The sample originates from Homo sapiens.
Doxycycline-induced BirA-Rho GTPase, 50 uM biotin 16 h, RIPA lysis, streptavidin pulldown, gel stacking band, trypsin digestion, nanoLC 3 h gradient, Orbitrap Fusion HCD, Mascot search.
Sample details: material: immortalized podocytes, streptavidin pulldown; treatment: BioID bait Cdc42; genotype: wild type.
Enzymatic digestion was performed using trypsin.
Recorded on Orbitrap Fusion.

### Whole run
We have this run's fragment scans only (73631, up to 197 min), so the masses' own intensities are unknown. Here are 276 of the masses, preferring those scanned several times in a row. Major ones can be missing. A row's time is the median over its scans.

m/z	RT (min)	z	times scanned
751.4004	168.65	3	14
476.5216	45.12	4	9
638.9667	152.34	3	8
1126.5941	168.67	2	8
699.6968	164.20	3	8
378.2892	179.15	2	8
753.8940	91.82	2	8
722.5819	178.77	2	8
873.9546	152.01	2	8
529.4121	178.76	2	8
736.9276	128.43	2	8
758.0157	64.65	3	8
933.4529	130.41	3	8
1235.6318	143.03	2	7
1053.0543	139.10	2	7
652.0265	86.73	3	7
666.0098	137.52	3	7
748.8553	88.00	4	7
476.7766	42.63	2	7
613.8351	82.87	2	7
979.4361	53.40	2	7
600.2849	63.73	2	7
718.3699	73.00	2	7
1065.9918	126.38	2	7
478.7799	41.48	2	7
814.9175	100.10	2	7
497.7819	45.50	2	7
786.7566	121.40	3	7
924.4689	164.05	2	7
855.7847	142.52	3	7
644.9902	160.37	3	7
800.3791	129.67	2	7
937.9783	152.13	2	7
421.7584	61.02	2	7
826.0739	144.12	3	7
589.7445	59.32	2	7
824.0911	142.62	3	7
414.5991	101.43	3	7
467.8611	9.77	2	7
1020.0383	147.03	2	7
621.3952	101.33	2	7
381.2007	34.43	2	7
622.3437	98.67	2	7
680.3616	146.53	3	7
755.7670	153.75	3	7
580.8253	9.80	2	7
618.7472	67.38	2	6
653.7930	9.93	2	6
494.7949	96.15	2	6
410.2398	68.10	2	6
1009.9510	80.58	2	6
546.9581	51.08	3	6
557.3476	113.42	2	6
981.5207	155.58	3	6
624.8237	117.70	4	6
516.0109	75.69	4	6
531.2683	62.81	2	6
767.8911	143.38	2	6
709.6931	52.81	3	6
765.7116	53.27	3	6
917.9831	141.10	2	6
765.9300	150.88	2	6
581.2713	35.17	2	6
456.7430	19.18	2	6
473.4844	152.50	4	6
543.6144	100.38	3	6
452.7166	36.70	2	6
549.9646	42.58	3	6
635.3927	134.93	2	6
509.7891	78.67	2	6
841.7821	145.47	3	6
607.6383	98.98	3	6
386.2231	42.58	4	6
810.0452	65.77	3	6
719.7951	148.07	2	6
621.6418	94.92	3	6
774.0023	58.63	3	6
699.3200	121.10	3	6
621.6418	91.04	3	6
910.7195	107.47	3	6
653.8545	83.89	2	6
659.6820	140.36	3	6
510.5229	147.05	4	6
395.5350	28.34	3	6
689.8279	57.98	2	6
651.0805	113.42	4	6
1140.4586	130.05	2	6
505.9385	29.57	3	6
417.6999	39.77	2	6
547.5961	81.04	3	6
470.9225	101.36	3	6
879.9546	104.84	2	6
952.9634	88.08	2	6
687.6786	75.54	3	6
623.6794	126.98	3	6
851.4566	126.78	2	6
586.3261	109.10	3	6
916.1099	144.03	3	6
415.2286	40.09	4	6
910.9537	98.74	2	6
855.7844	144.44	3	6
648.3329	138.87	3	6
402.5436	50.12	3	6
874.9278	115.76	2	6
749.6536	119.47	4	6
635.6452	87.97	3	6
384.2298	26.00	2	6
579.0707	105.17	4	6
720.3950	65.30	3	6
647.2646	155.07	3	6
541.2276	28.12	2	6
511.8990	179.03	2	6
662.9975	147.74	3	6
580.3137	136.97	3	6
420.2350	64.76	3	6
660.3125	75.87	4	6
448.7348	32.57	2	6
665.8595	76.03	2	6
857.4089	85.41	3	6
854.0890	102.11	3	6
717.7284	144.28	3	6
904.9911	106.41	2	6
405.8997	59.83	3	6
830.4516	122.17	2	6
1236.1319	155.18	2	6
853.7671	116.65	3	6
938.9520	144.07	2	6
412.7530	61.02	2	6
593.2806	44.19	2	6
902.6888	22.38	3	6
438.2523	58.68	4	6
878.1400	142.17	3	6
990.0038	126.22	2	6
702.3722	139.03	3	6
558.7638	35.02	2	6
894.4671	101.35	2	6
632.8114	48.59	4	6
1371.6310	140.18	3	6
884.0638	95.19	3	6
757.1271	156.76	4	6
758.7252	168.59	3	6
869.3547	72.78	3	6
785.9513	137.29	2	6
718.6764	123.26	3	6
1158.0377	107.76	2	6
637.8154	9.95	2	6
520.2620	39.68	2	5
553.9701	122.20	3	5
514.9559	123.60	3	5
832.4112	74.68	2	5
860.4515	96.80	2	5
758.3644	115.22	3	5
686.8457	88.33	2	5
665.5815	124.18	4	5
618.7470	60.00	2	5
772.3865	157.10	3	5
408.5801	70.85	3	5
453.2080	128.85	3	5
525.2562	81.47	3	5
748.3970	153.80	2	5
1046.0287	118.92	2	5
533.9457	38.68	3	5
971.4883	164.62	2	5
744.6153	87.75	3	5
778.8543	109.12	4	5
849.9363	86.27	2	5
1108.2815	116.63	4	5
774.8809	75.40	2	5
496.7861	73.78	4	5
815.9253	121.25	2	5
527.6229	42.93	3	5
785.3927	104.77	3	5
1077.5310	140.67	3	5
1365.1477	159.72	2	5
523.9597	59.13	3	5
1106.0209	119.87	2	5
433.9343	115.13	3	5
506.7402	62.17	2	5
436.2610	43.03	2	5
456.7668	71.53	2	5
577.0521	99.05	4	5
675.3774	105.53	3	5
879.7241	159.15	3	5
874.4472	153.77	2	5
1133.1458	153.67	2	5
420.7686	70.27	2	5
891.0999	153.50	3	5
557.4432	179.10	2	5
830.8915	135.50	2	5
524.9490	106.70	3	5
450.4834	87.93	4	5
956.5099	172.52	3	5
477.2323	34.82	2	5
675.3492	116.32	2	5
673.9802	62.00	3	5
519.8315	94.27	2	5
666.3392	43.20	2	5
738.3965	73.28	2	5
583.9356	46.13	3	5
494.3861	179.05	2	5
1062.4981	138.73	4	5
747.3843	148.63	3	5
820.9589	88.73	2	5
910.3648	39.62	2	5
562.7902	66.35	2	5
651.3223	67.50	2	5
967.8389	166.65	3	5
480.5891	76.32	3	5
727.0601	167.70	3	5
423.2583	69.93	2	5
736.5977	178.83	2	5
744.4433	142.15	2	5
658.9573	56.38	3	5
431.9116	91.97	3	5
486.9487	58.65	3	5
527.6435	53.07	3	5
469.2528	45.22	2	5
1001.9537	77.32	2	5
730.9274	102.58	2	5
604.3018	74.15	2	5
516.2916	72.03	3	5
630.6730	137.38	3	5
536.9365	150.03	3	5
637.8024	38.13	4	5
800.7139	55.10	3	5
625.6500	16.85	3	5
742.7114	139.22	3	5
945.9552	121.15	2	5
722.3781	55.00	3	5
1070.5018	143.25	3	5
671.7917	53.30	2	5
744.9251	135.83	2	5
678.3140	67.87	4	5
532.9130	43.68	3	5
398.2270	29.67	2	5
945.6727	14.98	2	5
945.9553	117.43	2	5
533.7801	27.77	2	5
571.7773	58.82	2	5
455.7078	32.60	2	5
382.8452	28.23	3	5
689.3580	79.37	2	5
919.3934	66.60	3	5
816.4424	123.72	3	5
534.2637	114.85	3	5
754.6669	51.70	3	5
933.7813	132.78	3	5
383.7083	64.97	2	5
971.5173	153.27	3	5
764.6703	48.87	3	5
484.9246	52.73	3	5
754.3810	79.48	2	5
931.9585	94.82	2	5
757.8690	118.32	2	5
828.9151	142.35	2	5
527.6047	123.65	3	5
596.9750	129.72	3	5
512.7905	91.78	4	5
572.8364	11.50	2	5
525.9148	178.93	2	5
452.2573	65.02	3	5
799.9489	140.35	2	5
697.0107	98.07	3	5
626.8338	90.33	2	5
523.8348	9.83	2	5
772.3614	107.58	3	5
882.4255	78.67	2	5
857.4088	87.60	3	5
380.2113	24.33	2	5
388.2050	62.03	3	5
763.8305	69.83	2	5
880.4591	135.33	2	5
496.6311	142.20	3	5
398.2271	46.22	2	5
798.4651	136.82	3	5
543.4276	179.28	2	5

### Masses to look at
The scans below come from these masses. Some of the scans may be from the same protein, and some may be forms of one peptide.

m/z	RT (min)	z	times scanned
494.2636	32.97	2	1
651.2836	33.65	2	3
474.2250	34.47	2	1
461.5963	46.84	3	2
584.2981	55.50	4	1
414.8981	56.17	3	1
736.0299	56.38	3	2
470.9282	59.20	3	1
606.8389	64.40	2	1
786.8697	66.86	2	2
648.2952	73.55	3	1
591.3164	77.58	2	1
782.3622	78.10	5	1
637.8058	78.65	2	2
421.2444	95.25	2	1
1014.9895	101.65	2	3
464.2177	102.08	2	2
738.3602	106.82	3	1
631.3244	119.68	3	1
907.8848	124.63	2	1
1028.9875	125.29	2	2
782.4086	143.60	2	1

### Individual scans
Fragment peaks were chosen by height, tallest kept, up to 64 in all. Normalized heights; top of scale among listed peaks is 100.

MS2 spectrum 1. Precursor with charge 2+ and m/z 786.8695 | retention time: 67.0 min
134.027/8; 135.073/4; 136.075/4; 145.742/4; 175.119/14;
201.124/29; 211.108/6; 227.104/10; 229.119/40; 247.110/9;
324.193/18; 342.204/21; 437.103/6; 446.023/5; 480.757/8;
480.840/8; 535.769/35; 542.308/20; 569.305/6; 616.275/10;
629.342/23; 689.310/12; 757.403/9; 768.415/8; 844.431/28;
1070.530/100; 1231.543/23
Candidates:
* EVLC[Carboxymethyl]PESQSPNGVR [0.99]
Marked peaks: 175.12 y1 | 201.12 a2 | 211.11 b2-H2O | 227.10 int PE | 229.12 b2 | 324.19 b3-H2O | 342.20 b3 | 535.77 y10(2+) | 542.31 y5 | 616.28 y11(2+) | 629.34 y6 | 757.40 y7 | 844.43 y8 | 1070.53 y10 | 1231.54 y11

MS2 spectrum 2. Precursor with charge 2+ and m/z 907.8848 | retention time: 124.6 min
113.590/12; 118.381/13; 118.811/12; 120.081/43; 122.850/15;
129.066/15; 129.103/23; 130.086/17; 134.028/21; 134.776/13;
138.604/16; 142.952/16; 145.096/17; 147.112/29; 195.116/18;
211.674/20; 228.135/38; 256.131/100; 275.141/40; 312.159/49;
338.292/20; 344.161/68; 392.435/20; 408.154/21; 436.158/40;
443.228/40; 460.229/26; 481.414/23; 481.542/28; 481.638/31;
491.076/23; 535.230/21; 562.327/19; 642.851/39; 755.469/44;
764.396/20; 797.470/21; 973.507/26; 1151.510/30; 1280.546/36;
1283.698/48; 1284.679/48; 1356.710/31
Candidates:
* [Formyl]-VFC[Carboxymethyl]VEEEDSESSLQK [0.40]
Marked peaks: 120.08 imm F | 129.10 y1-H2O | 130.09 y1-NH3 | 147.11 y1 | 275.14 b2 | 408.15 a3 | 436.16 b3 | 535.23 b4 | 562.33 y5 | 1151.51 y10 | 1280.55 y11

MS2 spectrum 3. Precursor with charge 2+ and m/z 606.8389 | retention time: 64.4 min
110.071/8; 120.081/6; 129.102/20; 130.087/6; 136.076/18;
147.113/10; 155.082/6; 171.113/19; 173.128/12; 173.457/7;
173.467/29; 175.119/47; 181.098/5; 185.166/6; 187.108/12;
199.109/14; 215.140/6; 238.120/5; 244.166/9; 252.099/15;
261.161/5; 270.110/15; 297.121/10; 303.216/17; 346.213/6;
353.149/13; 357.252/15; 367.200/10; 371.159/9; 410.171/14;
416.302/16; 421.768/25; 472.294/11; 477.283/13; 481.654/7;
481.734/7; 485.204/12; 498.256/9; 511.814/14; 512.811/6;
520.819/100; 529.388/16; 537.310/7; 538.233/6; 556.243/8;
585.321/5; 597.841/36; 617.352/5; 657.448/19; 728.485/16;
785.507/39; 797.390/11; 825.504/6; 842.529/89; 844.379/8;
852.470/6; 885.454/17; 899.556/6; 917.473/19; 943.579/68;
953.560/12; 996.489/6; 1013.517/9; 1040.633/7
Candidates:
* [Formyl]-GSPTGGAQLLKR [0.85]
Marked peaks: 171.11 int PT-CO | 175.12 y1 | 181.10 int PT-H2O | 199.11 int PT | 252.10 b3-H2O | 270.11 b3 | 303.22 y2 | 353.15 b4-H2O | 371.16 b4 | 410.17 b5-H2O | 416.30 y3 | 421.77 y8(2+) | 472.29 y9(2+) | 485.20 b6 | 511.81 y10-H2O(2+) | 520.82 y10(2+) | 529.39 y4 | 538.23 b7-H2O | 556.24 b7 | 597.84 prec-H2O(2+) | 657.45 y5 | 728.49 y6 | 785.51 y7 | 797.39 b9 | 825.50 y8-NH3 | 842.53 y8 | 943.58 y9 | 1040.63 y10

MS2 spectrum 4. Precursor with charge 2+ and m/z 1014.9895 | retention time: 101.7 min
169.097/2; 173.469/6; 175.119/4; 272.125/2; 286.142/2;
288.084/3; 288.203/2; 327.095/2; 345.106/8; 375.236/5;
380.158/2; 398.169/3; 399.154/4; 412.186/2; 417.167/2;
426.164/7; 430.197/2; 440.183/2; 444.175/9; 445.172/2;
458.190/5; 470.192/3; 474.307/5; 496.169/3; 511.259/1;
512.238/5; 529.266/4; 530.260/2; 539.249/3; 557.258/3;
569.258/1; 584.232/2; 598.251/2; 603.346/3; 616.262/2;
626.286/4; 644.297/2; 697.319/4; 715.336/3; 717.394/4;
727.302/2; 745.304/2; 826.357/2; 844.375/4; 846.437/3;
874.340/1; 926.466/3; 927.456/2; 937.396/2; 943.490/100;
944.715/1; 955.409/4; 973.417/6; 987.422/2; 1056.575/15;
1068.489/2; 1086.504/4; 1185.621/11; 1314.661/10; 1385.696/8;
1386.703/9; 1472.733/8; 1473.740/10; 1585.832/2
Candidates:
* VGDGDLSAEEIPENEVSLR [0.99]
Marked peaks: 175.12 y1 | 272.13 b3 | 286.14 int GDL | 288.08 int DGD | 288.20 y2 | 345.11 int GDGD | 375.24 y3 | 417.17 int SAEE | 426.16 b5-H2O | 430.20 int NEVS | 444.18 b5 | 470.19 int PENE | 474.31 y4 | 529.27 a6 | 539.25 b6-H2O | 557.26 b6 | 569.26 int PENEV | 603.35 y5 | 626.29 b7-H2O | 644.30 b7 | 697.32 b8-H2O | 715.34 b8 | 717.39 y6 | 826.36 b9-H2O | 844.38 b9 | 846.44 y7 | 926.47 y8-NH3 | 943.49 y8 | 955.41 b10-H2O | 973.42 b10 | 1056.58 y9 | 1068.49 b11-H2O | 1086.50 b11 | 1185.62 y10 | 1314.66 y11 | 1385.70 y12 | 1386.70 y12 iso1 | 1472.73 y13 | 1473.74 y13 iso1 | 1585.83 y14

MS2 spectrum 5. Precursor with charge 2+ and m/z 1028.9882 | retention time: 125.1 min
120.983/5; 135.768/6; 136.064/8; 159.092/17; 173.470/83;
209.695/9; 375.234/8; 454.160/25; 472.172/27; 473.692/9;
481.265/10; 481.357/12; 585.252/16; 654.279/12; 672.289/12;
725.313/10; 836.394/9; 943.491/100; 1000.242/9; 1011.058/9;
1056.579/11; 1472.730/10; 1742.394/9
Candidates:
* [Formyl]-VGDGDLSAEEIPENEVSLR [0.35]
Marked peaks: 375.23 y3 | 454.16 b5-H2O | 472.17 b5 | 585.25 b6 | 654.28 b7-H2O | 672.29 b7 | 725.31 b8-H2O | 943.49 y8 | 1056.58 y9 | 1472.73 y13

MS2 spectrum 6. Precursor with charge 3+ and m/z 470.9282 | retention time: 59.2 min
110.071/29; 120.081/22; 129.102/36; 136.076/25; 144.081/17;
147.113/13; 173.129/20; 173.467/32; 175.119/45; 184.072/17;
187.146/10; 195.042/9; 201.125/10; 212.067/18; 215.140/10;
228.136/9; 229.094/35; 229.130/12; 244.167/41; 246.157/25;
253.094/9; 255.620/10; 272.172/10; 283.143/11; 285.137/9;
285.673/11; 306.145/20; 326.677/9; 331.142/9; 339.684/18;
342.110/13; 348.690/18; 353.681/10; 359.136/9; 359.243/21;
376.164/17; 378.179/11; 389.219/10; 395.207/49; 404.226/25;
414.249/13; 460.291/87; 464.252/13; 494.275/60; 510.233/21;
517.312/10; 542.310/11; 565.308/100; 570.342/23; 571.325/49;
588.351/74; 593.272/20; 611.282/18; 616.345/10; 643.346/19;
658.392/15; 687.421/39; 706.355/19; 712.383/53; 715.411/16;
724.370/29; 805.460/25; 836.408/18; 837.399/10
Candidates:
* [Formyl]-TKDHTLVQTIAR [0.80]
Marked peaks: 110.07 imm H | 175.12 y1 | 229.13 y2-NH3 | 246.16 y2 | 255.62 b4(2+) | 285.67 y5-H2O(2+) | 306.15 b5(2+) | 353.68 b6-H2O(2+) | 359.24 y3 | 460.29 y4 | 510.23 b4 | 570.34 y5-H2O | 571.33 y5-NH3 | 588.35 y5 | 593.27 b5-H2O | 611.28 b5 | 687.42 y6 | 706.36 b6-H2O | 724.37 b6

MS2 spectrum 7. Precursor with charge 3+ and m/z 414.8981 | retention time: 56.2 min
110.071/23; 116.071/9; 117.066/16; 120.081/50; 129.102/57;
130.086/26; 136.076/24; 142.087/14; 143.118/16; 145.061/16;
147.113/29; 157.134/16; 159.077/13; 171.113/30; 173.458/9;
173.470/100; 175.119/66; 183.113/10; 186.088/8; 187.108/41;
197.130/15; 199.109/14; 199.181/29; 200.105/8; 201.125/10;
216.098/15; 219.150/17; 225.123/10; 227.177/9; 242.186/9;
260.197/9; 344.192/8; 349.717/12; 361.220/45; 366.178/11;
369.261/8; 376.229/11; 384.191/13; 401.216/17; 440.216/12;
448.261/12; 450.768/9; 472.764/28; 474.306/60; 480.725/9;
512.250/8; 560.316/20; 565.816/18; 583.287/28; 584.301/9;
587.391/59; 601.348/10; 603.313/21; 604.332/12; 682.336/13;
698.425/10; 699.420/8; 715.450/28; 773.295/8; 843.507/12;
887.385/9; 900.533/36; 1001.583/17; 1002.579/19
Candidates:
* GSPTGGAQLLK[Carboxymethyl]R [0.75]
Marked peaks: 117.07 a2 | 145.06 b2 | 175.12 y1 | 186.09 int GGA | 216.10 int TGG | 344.19 y2-NH3 | 349.72 y5-NH3(2+) | 361.22 y2 | 384.19 int PTGGA | 450.77 y8(2+) | 474.31 y3 | 512.25 int PTGGAQ | 587.39 y4 | 698.43 y5-NH3 | 715.45 y5 | 843.51 y7 | 900.53 y8 | 1001.58 y9 | 1002.58 y9 iso1

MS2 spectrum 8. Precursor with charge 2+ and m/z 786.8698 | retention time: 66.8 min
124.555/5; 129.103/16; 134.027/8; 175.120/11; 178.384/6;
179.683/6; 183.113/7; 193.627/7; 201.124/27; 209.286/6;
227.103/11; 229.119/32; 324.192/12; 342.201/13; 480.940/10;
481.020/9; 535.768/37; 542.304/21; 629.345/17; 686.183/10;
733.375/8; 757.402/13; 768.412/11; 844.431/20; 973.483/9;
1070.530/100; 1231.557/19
Same precursor as scan 1 and at about the same time. Shared peaks include that scan's y1, y5, y6, y7, y8, y10, y10(2+) and y11.
Candidates:
* EVLC[Carboxymethyl]PESQSPNGVR [0.99]
Marked peaks: 175.12 y1 | 201.12 a2 | 227.10 int PE | 229.12 b2 | 324.19 b3-H2O | 342.20 b3 | 535.77 y10(2+) | 542.30 y5 | 629.35 y6 | 757.40 y7 | 844.43 y8 | 973.48 y9 | 1070.53 y10 | 1231.56 y11

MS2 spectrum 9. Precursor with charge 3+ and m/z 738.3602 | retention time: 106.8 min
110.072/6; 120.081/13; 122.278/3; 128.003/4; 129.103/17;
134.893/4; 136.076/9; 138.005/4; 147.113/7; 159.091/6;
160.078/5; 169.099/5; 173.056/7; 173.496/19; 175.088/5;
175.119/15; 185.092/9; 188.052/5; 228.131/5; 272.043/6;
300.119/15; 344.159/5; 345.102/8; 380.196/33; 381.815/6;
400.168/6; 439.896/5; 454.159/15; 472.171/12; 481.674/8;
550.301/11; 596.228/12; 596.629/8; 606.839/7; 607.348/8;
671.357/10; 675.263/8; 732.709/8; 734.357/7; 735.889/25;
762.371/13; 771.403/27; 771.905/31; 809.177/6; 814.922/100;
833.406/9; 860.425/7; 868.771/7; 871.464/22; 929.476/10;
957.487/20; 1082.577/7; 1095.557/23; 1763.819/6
Candidates:
* [Formyl]-VGDGDLSAEEIPENEVSLRR [0.85]
Marked peaks: 173.06 int GD | 175.12 y1 | 185.09 b2 | 300.12 b3 | 454.16 b5-H2O | 472.17 b5 | 550.30 y9(2+) | 606.84 y10(2+) | 671.36 y11(2+) | 735.89 y12(2+) | 771.40 y13(2+) | 771.91 y13(2+) iso1 | 814.92 y14(2+) | 871.46 y15(2+) | 957.49 y17(2+) | 1082.58 y9-NH3

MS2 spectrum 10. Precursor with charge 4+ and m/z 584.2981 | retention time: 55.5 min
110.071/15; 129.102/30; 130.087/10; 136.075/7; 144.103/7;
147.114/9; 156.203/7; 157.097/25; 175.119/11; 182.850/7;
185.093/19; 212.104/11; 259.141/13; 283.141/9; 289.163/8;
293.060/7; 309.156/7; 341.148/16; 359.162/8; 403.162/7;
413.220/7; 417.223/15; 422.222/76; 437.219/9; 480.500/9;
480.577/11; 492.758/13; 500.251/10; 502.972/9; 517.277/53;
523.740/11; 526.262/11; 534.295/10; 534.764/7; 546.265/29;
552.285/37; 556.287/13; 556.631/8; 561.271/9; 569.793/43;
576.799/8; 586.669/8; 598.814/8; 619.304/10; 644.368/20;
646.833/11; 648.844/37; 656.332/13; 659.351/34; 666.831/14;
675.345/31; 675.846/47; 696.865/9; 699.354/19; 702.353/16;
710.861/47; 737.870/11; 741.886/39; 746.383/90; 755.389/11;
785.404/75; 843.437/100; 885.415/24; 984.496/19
Candidates:
* KHHLQPENPGPGGAAPSLEQNR [0.99]
Marked peaks: 110.07 imm H | 157.10 int PS-CO | 175.12 y1 | 185.09 int PS | 212.10 int NP | 283.14 int PGGA | 289.16 y2 | 309.16 int PGPG | 341.15 int PEN | 413.22 y7-H2O(2+) | 417.22 y3 | 422.22 y7(2+) | 437.22 int PGPGGA | 492.76 b8(2+) | 546.27 y4 | 569.79 b10(2+) | 598.81 y12(2+) | 644.37 b5 | 646.83 b12(2+) | 659.35 y5 | 666.83 b13-NH3(2+) | 675.35 b13(2+) | 675.85 y14(2+) | 702.35 b14-NH3(2+) | 710.86 b14(2+) | 737.87 b15-NH3(2+) | 746.38 y6 | 843.44 y7

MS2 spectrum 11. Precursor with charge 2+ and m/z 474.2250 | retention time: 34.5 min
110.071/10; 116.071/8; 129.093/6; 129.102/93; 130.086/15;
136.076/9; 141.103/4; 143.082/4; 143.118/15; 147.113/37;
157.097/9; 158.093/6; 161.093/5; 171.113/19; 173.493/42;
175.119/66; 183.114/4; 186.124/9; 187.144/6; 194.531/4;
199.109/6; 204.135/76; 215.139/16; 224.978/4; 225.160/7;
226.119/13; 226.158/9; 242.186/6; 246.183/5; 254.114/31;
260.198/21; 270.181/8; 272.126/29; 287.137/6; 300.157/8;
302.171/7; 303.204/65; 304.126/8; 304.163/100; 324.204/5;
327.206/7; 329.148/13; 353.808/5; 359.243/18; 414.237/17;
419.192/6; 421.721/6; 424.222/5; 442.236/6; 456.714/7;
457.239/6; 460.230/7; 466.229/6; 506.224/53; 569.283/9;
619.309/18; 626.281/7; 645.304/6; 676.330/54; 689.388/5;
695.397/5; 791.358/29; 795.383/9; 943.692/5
Candidates:
* [Formyl]-KDGLSDER [0.90]
Marked peaks: 129.10 a1 | 143.12 int GL-CO | 157.10 b1 | 158.09 y1-NH3 | 171.11 int GL | 175.12 y1 | 254.11 b2-H2O | 272.13 b2 | 287.14 y2-NH3 | 304.16 y2 | 329.15 b3 | 414.24 a4 | 419.19 y3 | 424.22 b4-H2O | 442.24 b4 | 506.22 y4 | 619.31 y5 | 626.28 b6-H2O | 676.33 y6 | 791.36 y7

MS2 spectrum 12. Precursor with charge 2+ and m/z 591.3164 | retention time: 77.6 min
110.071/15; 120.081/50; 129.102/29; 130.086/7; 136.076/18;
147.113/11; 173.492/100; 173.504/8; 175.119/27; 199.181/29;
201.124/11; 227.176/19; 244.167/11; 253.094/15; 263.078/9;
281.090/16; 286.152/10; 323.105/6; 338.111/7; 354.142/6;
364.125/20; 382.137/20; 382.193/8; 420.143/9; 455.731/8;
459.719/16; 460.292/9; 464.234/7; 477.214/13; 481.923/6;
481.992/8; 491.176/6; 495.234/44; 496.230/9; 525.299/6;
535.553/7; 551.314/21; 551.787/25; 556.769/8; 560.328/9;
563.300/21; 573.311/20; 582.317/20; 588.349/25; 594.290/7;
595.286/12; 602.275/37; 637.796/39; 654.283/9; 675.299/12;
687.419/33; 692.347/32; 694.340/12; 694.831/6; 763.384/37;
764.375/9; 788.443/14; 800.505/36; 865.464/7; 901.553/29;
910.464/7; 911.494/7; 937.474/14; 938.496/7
Candidates:
* [Formyl]-DHTLVQTIAR [0.80]
Marked peaks: 110.07 imm H | 175.12 y1 | 253.09 a2 | 263.08 b2-H2O | 281.09 b2 | 354.14 a3 | 364.13 b3-H2O | 382.14 b3 | 460.29 y4 | 477.21 b4-H2O | 582.32 prec-H2O(2+) | 588.35 y5 | 594.29 b5 | 687.42 y6 | 800.51 y7 | 901.55 y8

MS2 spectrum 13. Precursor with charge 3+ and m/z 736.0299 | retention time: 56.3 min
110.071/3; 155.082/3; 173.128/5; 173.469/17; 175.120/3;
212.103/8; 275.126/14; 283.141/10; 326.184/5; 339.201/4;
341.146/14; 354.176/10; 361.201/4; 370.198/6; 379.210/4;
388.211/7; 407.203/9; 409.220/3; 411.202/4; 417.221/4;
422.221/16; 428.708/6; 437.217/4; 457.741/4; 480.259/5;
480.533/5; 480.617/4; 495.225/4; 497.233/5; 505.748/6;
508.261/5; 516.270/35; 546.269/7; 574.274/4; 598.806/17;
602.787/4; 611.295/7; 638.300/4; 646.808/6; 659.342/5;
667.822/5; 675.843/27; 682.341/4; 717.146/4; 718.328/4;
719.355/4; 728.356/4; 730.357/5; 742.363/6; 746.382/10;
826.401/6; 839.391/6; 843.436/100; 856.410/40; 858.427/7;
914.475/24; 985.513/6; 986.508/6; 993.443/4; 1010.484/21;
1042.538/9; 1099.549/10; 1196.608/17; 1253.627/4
Compared with scan 10, this peptide measures about 128.10 Da lighter. Recurring here: that scan's y3, y4, y5, y6, y7, y7(2+), y12(2+) and y14(2+). Shifted by that mass, divided by the ion's charge: that scan's b5 to 516.27 (b4 here), b8(2+) to 428.71 (b7(2+) here), b10(2+) to 505.75 (b9(2+) here), b13(2+) to 611.30 (b12(2+) here), b14(2+) to 646.81 (b13(2+) here).
Candidates:
* HHLQPENPGPGGAAPSLEQNR [0.99]
Marked peaks: 110.07 imm H | 155.08 int PG | 175.12 y1 | 212.10 int NP | 275.13 b2 | 283.14 int PGGA | 341.15 int PEN | 354.18 int PGGAA | 370.20 b3-H2O | 379.21 int HLQ | 388.21 b3 | 417.22 y3 | 422.22 y7(2+) | 428.71 b7(2+) | 437.22 int PGPGGA | 457.74 y8(2+) | 495.23 int PENPG | 497.23 b9-NH3(2+) | 505.75 b9(2+) | 516.27 b4 | 546.27 y4 | 574.27 b11-NH3(2+) | 598.81 y12(2+) | 602.79 b12-NH3(2+) | 611.30 b12(2+) | 638.30 b13-NH3(2+) | 646.81 b13(2+) | 659.34 y5 | 675.84 y14(2+) | 730.36 prec-NH3(3+) | 742.36 b6 | 746.38 y6 | 826.40 y7-NH3 | 839.39 b7-NH3 | 843.44 y7 | 856.41 b7 | 914.48 y8 | 985.51 y9 | 986.51 y9 iso1 | 1010.48 b9 | 1042.54 y10 | 1099.55 y11 | 1196.61 y12 | 1253.63 y13

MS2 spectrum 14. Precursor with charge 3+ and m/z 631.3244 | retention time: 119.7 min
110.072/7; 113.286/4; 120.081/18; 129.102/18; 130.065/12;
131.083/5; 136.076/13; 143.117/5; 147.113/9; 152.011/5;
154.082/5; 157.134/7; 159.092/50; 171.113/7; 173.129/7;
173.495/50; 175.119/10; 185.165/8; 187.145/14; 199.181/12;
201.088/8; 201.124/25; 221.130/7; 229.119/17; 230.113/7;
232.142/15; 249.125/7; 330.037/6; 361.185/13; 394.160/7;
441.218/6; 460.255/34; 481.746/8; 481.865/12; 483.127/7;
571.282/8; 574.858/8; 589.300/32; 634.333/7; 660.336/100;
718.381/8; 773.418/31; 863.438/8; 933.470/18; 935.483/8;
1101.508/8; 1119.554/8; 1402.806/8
Candidates:
* VETQKFEAWLAEVEGR [0.99]
Marked peaks: 120.08 imm F | 159.09 imm W | 175.12 y1 | 201.09 int EA | 201.12 a2 | 229.12 b2 | 230.11 int TQ | 232.14 y2 | 361.19 y3 | 460.26 y4 | 571.28 y5-H2O | 589.30 y5 | 660.34 y6 | 773.42 y7 | 933.47 b8 | 1119.55 b9

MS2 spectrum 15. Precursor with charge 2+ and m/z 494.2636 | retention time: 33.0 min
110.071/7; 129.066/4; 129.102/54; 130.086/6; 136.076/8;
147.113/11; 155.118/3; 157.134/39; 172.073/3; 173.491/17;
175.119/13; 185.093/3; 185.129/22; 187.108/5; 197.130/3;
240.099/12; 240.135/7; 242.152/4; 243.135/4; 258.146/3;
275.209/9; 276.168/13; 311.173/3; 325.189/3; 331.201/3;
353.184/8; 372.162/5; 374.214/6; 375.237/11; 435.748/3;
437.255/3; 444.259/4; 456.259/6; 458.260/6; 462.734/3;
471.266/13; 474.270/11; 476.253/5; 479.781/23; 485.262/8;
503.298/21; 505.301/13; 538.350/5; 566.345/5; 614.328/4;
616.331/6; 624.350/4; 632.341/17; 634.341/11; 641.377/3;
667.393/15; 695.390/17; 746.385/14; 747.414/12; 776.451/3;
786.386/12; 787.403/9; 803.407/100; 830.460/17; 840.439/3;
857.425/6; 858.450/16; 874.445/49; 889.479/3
Candidates:
* LAGNEQVTR [0.99]
Marked peaks: 129.07 int AG | 157.13 a2 | 172.07 int GN | 175.12 y1 | 185.13 b2 | 242.15 b3 | 276.17 y2 | 375.24 y3 | 485.26 prec-H2O(2+) | 503.30 y4 | 614.33 y5-H2O | 632.34 y5 | 746.39 y6 | 786.39 y7-NH3 | 803.41 y7 | 857.43 y8-NH3 | 874.45 y8

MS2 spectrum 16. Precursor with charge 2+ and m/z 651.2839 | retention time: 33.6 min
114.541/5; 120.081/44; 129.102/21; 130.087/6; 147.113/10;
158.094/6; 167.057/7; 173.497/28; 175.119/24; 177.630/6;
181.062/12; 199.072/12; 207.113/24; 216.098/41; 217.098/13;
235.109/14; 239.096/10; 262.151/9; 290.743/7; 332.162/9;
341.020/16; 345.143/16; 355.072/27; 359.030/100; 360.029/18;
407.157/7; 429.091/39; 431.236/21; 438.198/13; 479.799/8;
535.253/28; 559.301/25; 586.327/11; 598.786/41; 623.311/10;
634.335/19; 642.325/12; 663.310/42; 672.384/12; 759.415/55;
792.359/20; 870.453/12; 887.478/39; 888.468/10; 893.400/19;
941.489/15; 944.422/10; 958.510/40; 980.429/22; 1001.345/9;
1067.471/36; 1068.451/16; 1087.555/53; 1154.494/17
Candidates:
* FSSSTEQS[Formyl]SASR [0.40]
* FSSSTEQSS[Formyl]ASR [0.40]
* FSSSTEQSSAS[Formyl]R [0.10]
Localization is not certain.
Marked peaks (top candidate): 120.08 imm F | 158.09 y1-NH3 | 175.12 y1 | 207.11 a2 | 217.10 b2-H2O | 235.11 b2 | 262.15 y2 | 332.16 y6(2+) | 438.20 y8-H2O(2+) | 535.25 y5 | 663.31 y6 | 792.36 y7 | 893.40 y8 | 980.43 y9 | 1067.47 y10 | 1154.49 y11

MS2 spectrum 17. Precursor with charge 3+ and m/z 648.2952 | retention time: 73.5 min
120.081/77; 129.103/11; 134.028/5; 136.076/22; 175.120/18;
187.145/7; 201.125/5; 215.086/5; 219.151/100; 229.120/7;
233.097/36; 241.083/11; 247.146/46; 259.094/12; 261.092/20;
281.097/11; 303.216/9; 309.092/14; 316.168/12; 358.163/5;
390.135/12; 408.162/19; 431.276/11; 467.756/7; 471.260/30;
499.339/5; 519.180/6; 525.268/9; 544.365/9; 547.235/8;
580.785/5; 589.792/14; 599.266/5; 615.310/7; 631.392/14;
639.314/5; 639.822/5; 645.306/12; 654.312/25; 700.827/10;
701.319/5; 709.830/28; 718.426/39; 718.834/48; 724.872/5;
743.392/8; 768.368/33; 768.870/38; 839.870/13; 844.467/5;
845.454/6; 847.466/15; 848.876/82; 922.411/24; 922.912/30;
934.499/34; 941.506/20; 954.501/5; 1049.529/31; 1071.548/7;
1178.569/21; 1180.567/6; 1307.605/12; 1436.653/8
Candidates:
* VFC[Carboxymethyl]VEEEDSESSLQKR [0.99]
Marked peaks: 120.08 imm F | 175.12 y1 | 201.13 int SL | 219.15 a2 | 229.12 int VE | 233.10 int C[Carboxymethyl]V-CO | 241.08 int EE-H2O | 247.15 b2 | 259.09 int EE | 261.09 int C[Carboxymethyl]V | 281.10 int FC[Carboxymethyl]-CO | 303.22 y2 | 309.09 int FC[Carboxymethyl] | 358.16 int VEE | 390.14 int C[Carboxymethyl]VE | 408.16 b3 | 431.28 y3 | 467.76 y8(2+) | 519.18 int C[Carboxymethyl]VEE | 525.27 y9(2+) | 544.37 y4 | 580.79 y10-H2O(2+) | 589.79 y10(2+) | 631.39 y5 | 645.31 y11-H2O(2+) | 654.31 y11(2+) | 709.83 y12-H2O(2+) | 718.43 y6 | 718.83 y12(2+) | 768.37 y13(2+) | 768.87 y13(2+) iso1 | 839.87 y14-H2O(2+) | 847.47 y7 | 848.88 y14(2+) | 922.41 y15(2+) | 922.91 y15(2+) iso1 | 934.50 y8 | 1049.53 y9 | 1178.57 y10 | 1307.61 y11 | 1436.65 y12

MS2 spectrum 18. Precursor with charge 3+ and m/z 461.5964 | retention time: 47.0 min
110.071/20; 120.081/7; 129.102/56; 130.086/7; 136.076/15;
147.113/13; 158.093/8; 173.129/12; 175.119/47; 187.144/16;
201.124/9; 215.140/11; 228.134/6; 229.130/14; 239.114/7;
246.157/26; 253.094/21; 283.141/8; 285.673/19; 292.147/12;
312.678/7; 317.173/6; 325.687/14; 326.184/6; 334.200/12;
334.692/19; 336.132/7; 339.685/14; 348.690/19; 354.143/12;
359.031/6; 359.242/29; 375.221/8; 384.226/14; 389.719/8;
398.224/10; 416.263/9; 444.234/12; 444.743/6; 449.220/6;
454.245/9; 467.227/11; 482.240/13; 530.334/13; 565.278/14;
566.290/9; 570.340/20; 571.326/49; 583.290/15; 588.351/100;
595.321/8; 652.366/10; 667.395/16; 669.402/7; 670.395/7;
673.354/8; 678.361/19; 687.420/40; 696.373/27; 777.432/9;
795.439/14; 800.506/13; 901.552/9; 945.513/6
Candidates:
* TKDHTLVQTIAR [0.98]
Marked peaks: 110.07 imm H | 158.09 y1-NH3 | 175.12 y1 | 187.14 int TL-CO | 215.14 int TL | 228.13 int VQ | 229.13 y2-NH3 | 239.11 int HT | 246.16 y2 | 253.09 int DH | 283.14 b5-H2O(2+) | 285.67 y5-H2O(2+) | 292.15 b5(2+) | 336.13 int DHT-H2O | 339.69 b6-H2O(2+) | 348.69 b6(2+) | 354.14 int DHT | 359.24 y3 | 398.22 b7(2+) | 454.25 a4 | 467.23 int DHTL | 482.24 b4 | 565.28 b5-H2O | 570.34 y5-H2O | 571.33 y5-NH3 | 583.29 b5 | 588.35 y5 | 669.40 y6-H2O | 670.40 y6-NH3 | 678.36 b6-H2O | 687.42 y6 | 696.37 b6 | 777.43 b7-H2O | 795.44 b7 | 800.51 y7 | 901.55 y8

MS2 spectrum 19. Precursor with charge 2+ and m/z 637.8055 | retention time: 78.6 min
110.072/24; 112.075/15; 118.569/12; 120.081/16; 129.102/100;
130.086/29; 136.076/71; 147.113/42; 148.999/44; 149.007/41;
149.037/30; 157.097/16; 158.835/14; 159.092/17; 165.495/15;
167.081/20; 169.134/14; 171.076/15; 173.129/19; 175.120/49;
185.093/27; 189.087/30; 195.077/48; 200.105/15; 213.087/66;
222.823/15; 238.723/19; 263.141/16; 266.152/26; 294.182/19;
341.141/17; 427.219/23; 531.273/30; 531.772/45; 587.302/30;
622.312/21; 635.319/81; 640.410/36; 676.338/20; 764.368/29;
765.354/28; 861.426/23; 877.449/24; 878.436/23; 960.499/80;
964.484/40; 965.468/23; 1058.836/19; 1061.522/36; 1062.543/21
Candidates: none found

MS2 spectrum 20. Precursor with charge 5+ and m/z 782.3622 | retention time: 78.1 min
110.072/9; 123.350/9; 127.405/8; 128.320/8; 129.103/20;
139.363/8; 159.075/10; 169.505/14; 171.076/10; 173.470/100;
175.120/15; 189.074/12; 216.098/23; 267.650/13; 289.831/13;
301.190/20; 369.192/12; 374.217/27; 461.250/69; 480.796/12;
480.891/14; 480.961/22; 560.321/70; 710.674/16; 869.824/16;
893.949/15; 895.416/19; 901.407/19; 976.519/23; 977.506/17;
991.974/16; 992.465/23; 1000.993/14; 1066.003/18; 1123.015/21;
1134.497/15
Candidates:
* TGGIGDSRPPSFHPHAGGGSQEN[Deamidated]LDNDTETDSLVSAQR [0.55]
* TGGIGDSRPPSFHPHAGGGSQENLDNDTETDSLVSAQR as its M+1 isotope [0.15]
* TGGIGDSRPPSFHPHAGGGSQENLDN[Deamidated]DTETDSLVSAQR [0.10]
* TGGIGDSRPPSFHPHAGGGSQ[Deamidated]ENLDNDTETDSLVSAQR [0.05]
Marked peaks (top candidate): 110.07 imm H | 159.08 b2 | 175.12 y1 | 216.10 b3 | 374.22 y3 | 461.25 y4 | 560.32 y5 | 710.67 b22(3+) | 901.41 b27(3+) | 976.52 y9 | 991.97 b21-H2O(2+) | 992.47 b21-NH3(2+) | 1000.99 b21(2+) | 1123.02 b23(2+)

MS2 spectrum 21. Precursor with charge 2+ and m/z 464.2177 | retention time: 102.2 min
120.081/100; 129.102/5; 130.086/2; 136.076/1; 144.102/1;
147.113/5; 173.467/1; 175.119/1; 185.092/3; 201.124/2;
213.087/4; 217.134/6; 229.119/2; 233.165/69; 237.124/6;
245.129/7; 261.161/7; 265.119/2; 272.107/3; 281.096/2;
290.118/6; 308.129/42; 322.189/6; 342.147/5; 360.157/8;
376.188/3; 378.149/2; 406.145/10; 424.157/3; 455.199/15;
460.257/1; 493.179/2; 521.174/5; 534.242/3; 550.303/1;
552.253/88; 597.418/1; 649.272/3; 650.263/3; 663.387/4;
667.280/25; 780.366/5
Candidates:
* FIDPFC[Carboxymethyl]K [0.99]
Marked peaks: 120.08 imm F | 129.10 y1-H2O | 130.09 y1-NH3 | 147.11 y1 | 185.09 int DP-CO | 201.12 int ID-CO | 213.09 int DP | 217.13 int PF-CO | 229.12 int ID | 233.17 a2 | 245.13 int PF | 261.16 b2 | 290.12 y2-H2O | 308.13 y2 | 360.16 int DPF | 376.19 b3 | 406.15 int PFC[Carboxymethyl] | 455.20 y3 | 521.17 int DPFC[Carboxymethyl] | 534.24 y4-H2O | 552.25 y4 | 649.27 y5-H2O | 667.28 y5 | 780.37 y6

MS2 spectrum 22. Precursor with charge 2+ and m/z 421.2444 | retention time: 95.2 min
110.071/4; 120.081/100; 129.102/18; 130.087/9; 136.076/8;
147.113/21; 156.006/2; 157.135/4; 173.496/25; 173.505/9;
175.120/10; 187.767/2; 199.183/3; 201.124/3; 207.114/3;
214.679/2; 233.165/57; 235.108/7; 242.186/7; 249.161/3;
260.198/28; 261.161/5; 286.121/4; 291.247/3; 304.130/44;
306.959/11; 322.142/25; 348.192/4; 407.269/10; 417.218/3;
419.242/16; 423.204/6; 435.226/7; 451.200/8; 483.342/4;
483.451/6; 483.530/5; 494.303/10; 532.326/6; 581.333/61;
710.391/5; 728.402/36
Candidates:
* LFSSFLK [0.99]
Marked peaks: 120.08 imm F | 129.10 y1-H2O | 130.09 y1-NH3 | 147.11 y1 | 207.11 int FS-CO | 233.17 a2 | 235.11 int FS | 242.19 y2-H2O | 260.20 y2 | 261.16 b2 | 304.13 int FSS-H2O | 322.14 int FSS | 348.19 b3 | 407.27 y3 | 417.22 b4-H2O | 435.23 b4 | 494.30 y4 | 581.33 y5 | 710.39 y6-H2O | 728.40 y6

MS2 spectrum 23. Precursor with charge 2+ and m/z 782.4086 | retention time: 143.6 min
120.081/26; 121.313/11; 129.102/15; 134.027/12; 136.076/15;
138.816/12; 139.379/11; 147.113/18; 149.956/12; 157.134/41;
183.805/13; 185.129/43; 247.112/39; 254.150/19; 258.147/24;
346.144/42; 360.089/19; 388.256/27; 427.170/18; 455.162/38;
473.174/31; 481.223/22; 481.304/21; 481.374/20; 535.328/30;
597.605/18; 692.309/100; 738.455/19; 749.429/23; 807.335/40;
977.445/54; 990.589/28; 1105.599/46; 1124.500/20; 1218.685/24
Candidates:
* ALC[Carboxymethyl]IDQLDVFLQK [0.99]
Marked peaks: 120.08 imm F | 129.10 y1-H2O | 147.11 y1 | 157.13 a2 | 185.13 b2 | 258.15 y2-NH3 | 346.14 b3 | 388.26 y3 | 535.33 y4 | 749.43 y6 | 1105.60 y9 | 1218.69 y10

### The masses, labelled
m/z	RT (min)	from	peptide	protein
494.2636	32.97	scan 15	LAGNEQVTR	RRP1
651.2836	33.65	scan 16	FSSSTEQS[Formyl]SASR (site uncertain)	DVL3 (or a close relative)
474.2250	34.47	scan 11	[Formyl]-KDGLSDER	RRP1B
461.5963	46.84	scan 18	TKDHTLVQTIAR	RRP1B
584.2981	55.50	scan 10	KHHLQPENPGPGGAAPSLEQNR	RRP1B
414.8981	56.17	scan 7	GSPTGGAQLLK[Carboxymethyl]R (uncertain)	RRP1B, if the peptide is right
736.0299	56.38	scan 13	HHLQPENPGPGGAAPSLEQNR	RRP1B
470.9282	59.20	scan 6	[Formyl]-TKDHTLVQTIAR (uncertain)	RRP1B, if the peptide is right
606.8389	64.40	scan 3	[Formyl]-GSPTGGAQLLKR	RRP1B
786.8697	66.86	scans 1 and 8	EVLC[Carboxymethyl]PESQSPNGVR	RRP1B
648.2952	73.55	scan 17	VFC[Carboxymethyl]VEEEDSESSLQKR	RRP1B
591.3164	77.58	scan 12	[Formyl]-DHTLVQTIAR (uncertain)	RRP1B, if the peptide is right
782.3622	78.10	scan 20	TGGIGDSRPPSFHPHAGGGSQEN[Deamidated]LDNDTETDSLVSAQR (modification uncertain)	DVL3
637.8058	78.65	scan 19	unknown	-
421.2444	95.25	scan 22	LFSSFLK	EPB41
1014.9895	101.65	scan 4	VGDGDLSAEEIPENEVSLR	RRP1B
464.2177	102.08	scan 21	FIDPFC[Carboxymethyl]K	RRP1B
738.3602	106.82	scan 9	[Formyl]-VGDGDLSAEEIPENEVSLRR	RRP1B
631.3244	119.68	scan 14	VETQKFEAWLAEVEGR	FNBP1
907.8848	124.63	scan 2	[Formyl]-VFC[Carboxymethyl]VEEEDSESSLQK (only a guess)	RRP1B, if the peptide is right
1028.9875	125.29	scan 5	[Formyl]-VGDGDLSAEEIPENEVSLR (only a guess)	RRP1B, if the peptide is right
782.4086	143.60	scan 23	ALC[Carboxymethyl]IDQLDVFLQK	RBM26

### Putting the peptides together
- Scans 1, 3, 4, 8, 9, 10, 11, 13, 17, 18 and 21: 10 peptides of Ribosomal RNA processing protein 1 homolog B (RRP1B, Q14684). These scans cover residues 152-165, 192-198, 203-214, 239-258, 274-281, 384-399, 406-427 and 512-523 of its 758 residues. Scans 2, 5, 6, 7 and 12 may belong here too.
- Scans 16 and 20: 2 peptides of Segment polarity protein dishevelled homolog DVL-3 (DVL3, Q92997). These scans cover residues 106-143 and 201-212 of its 716 residues. 1 of the peptides could also come from a close relative.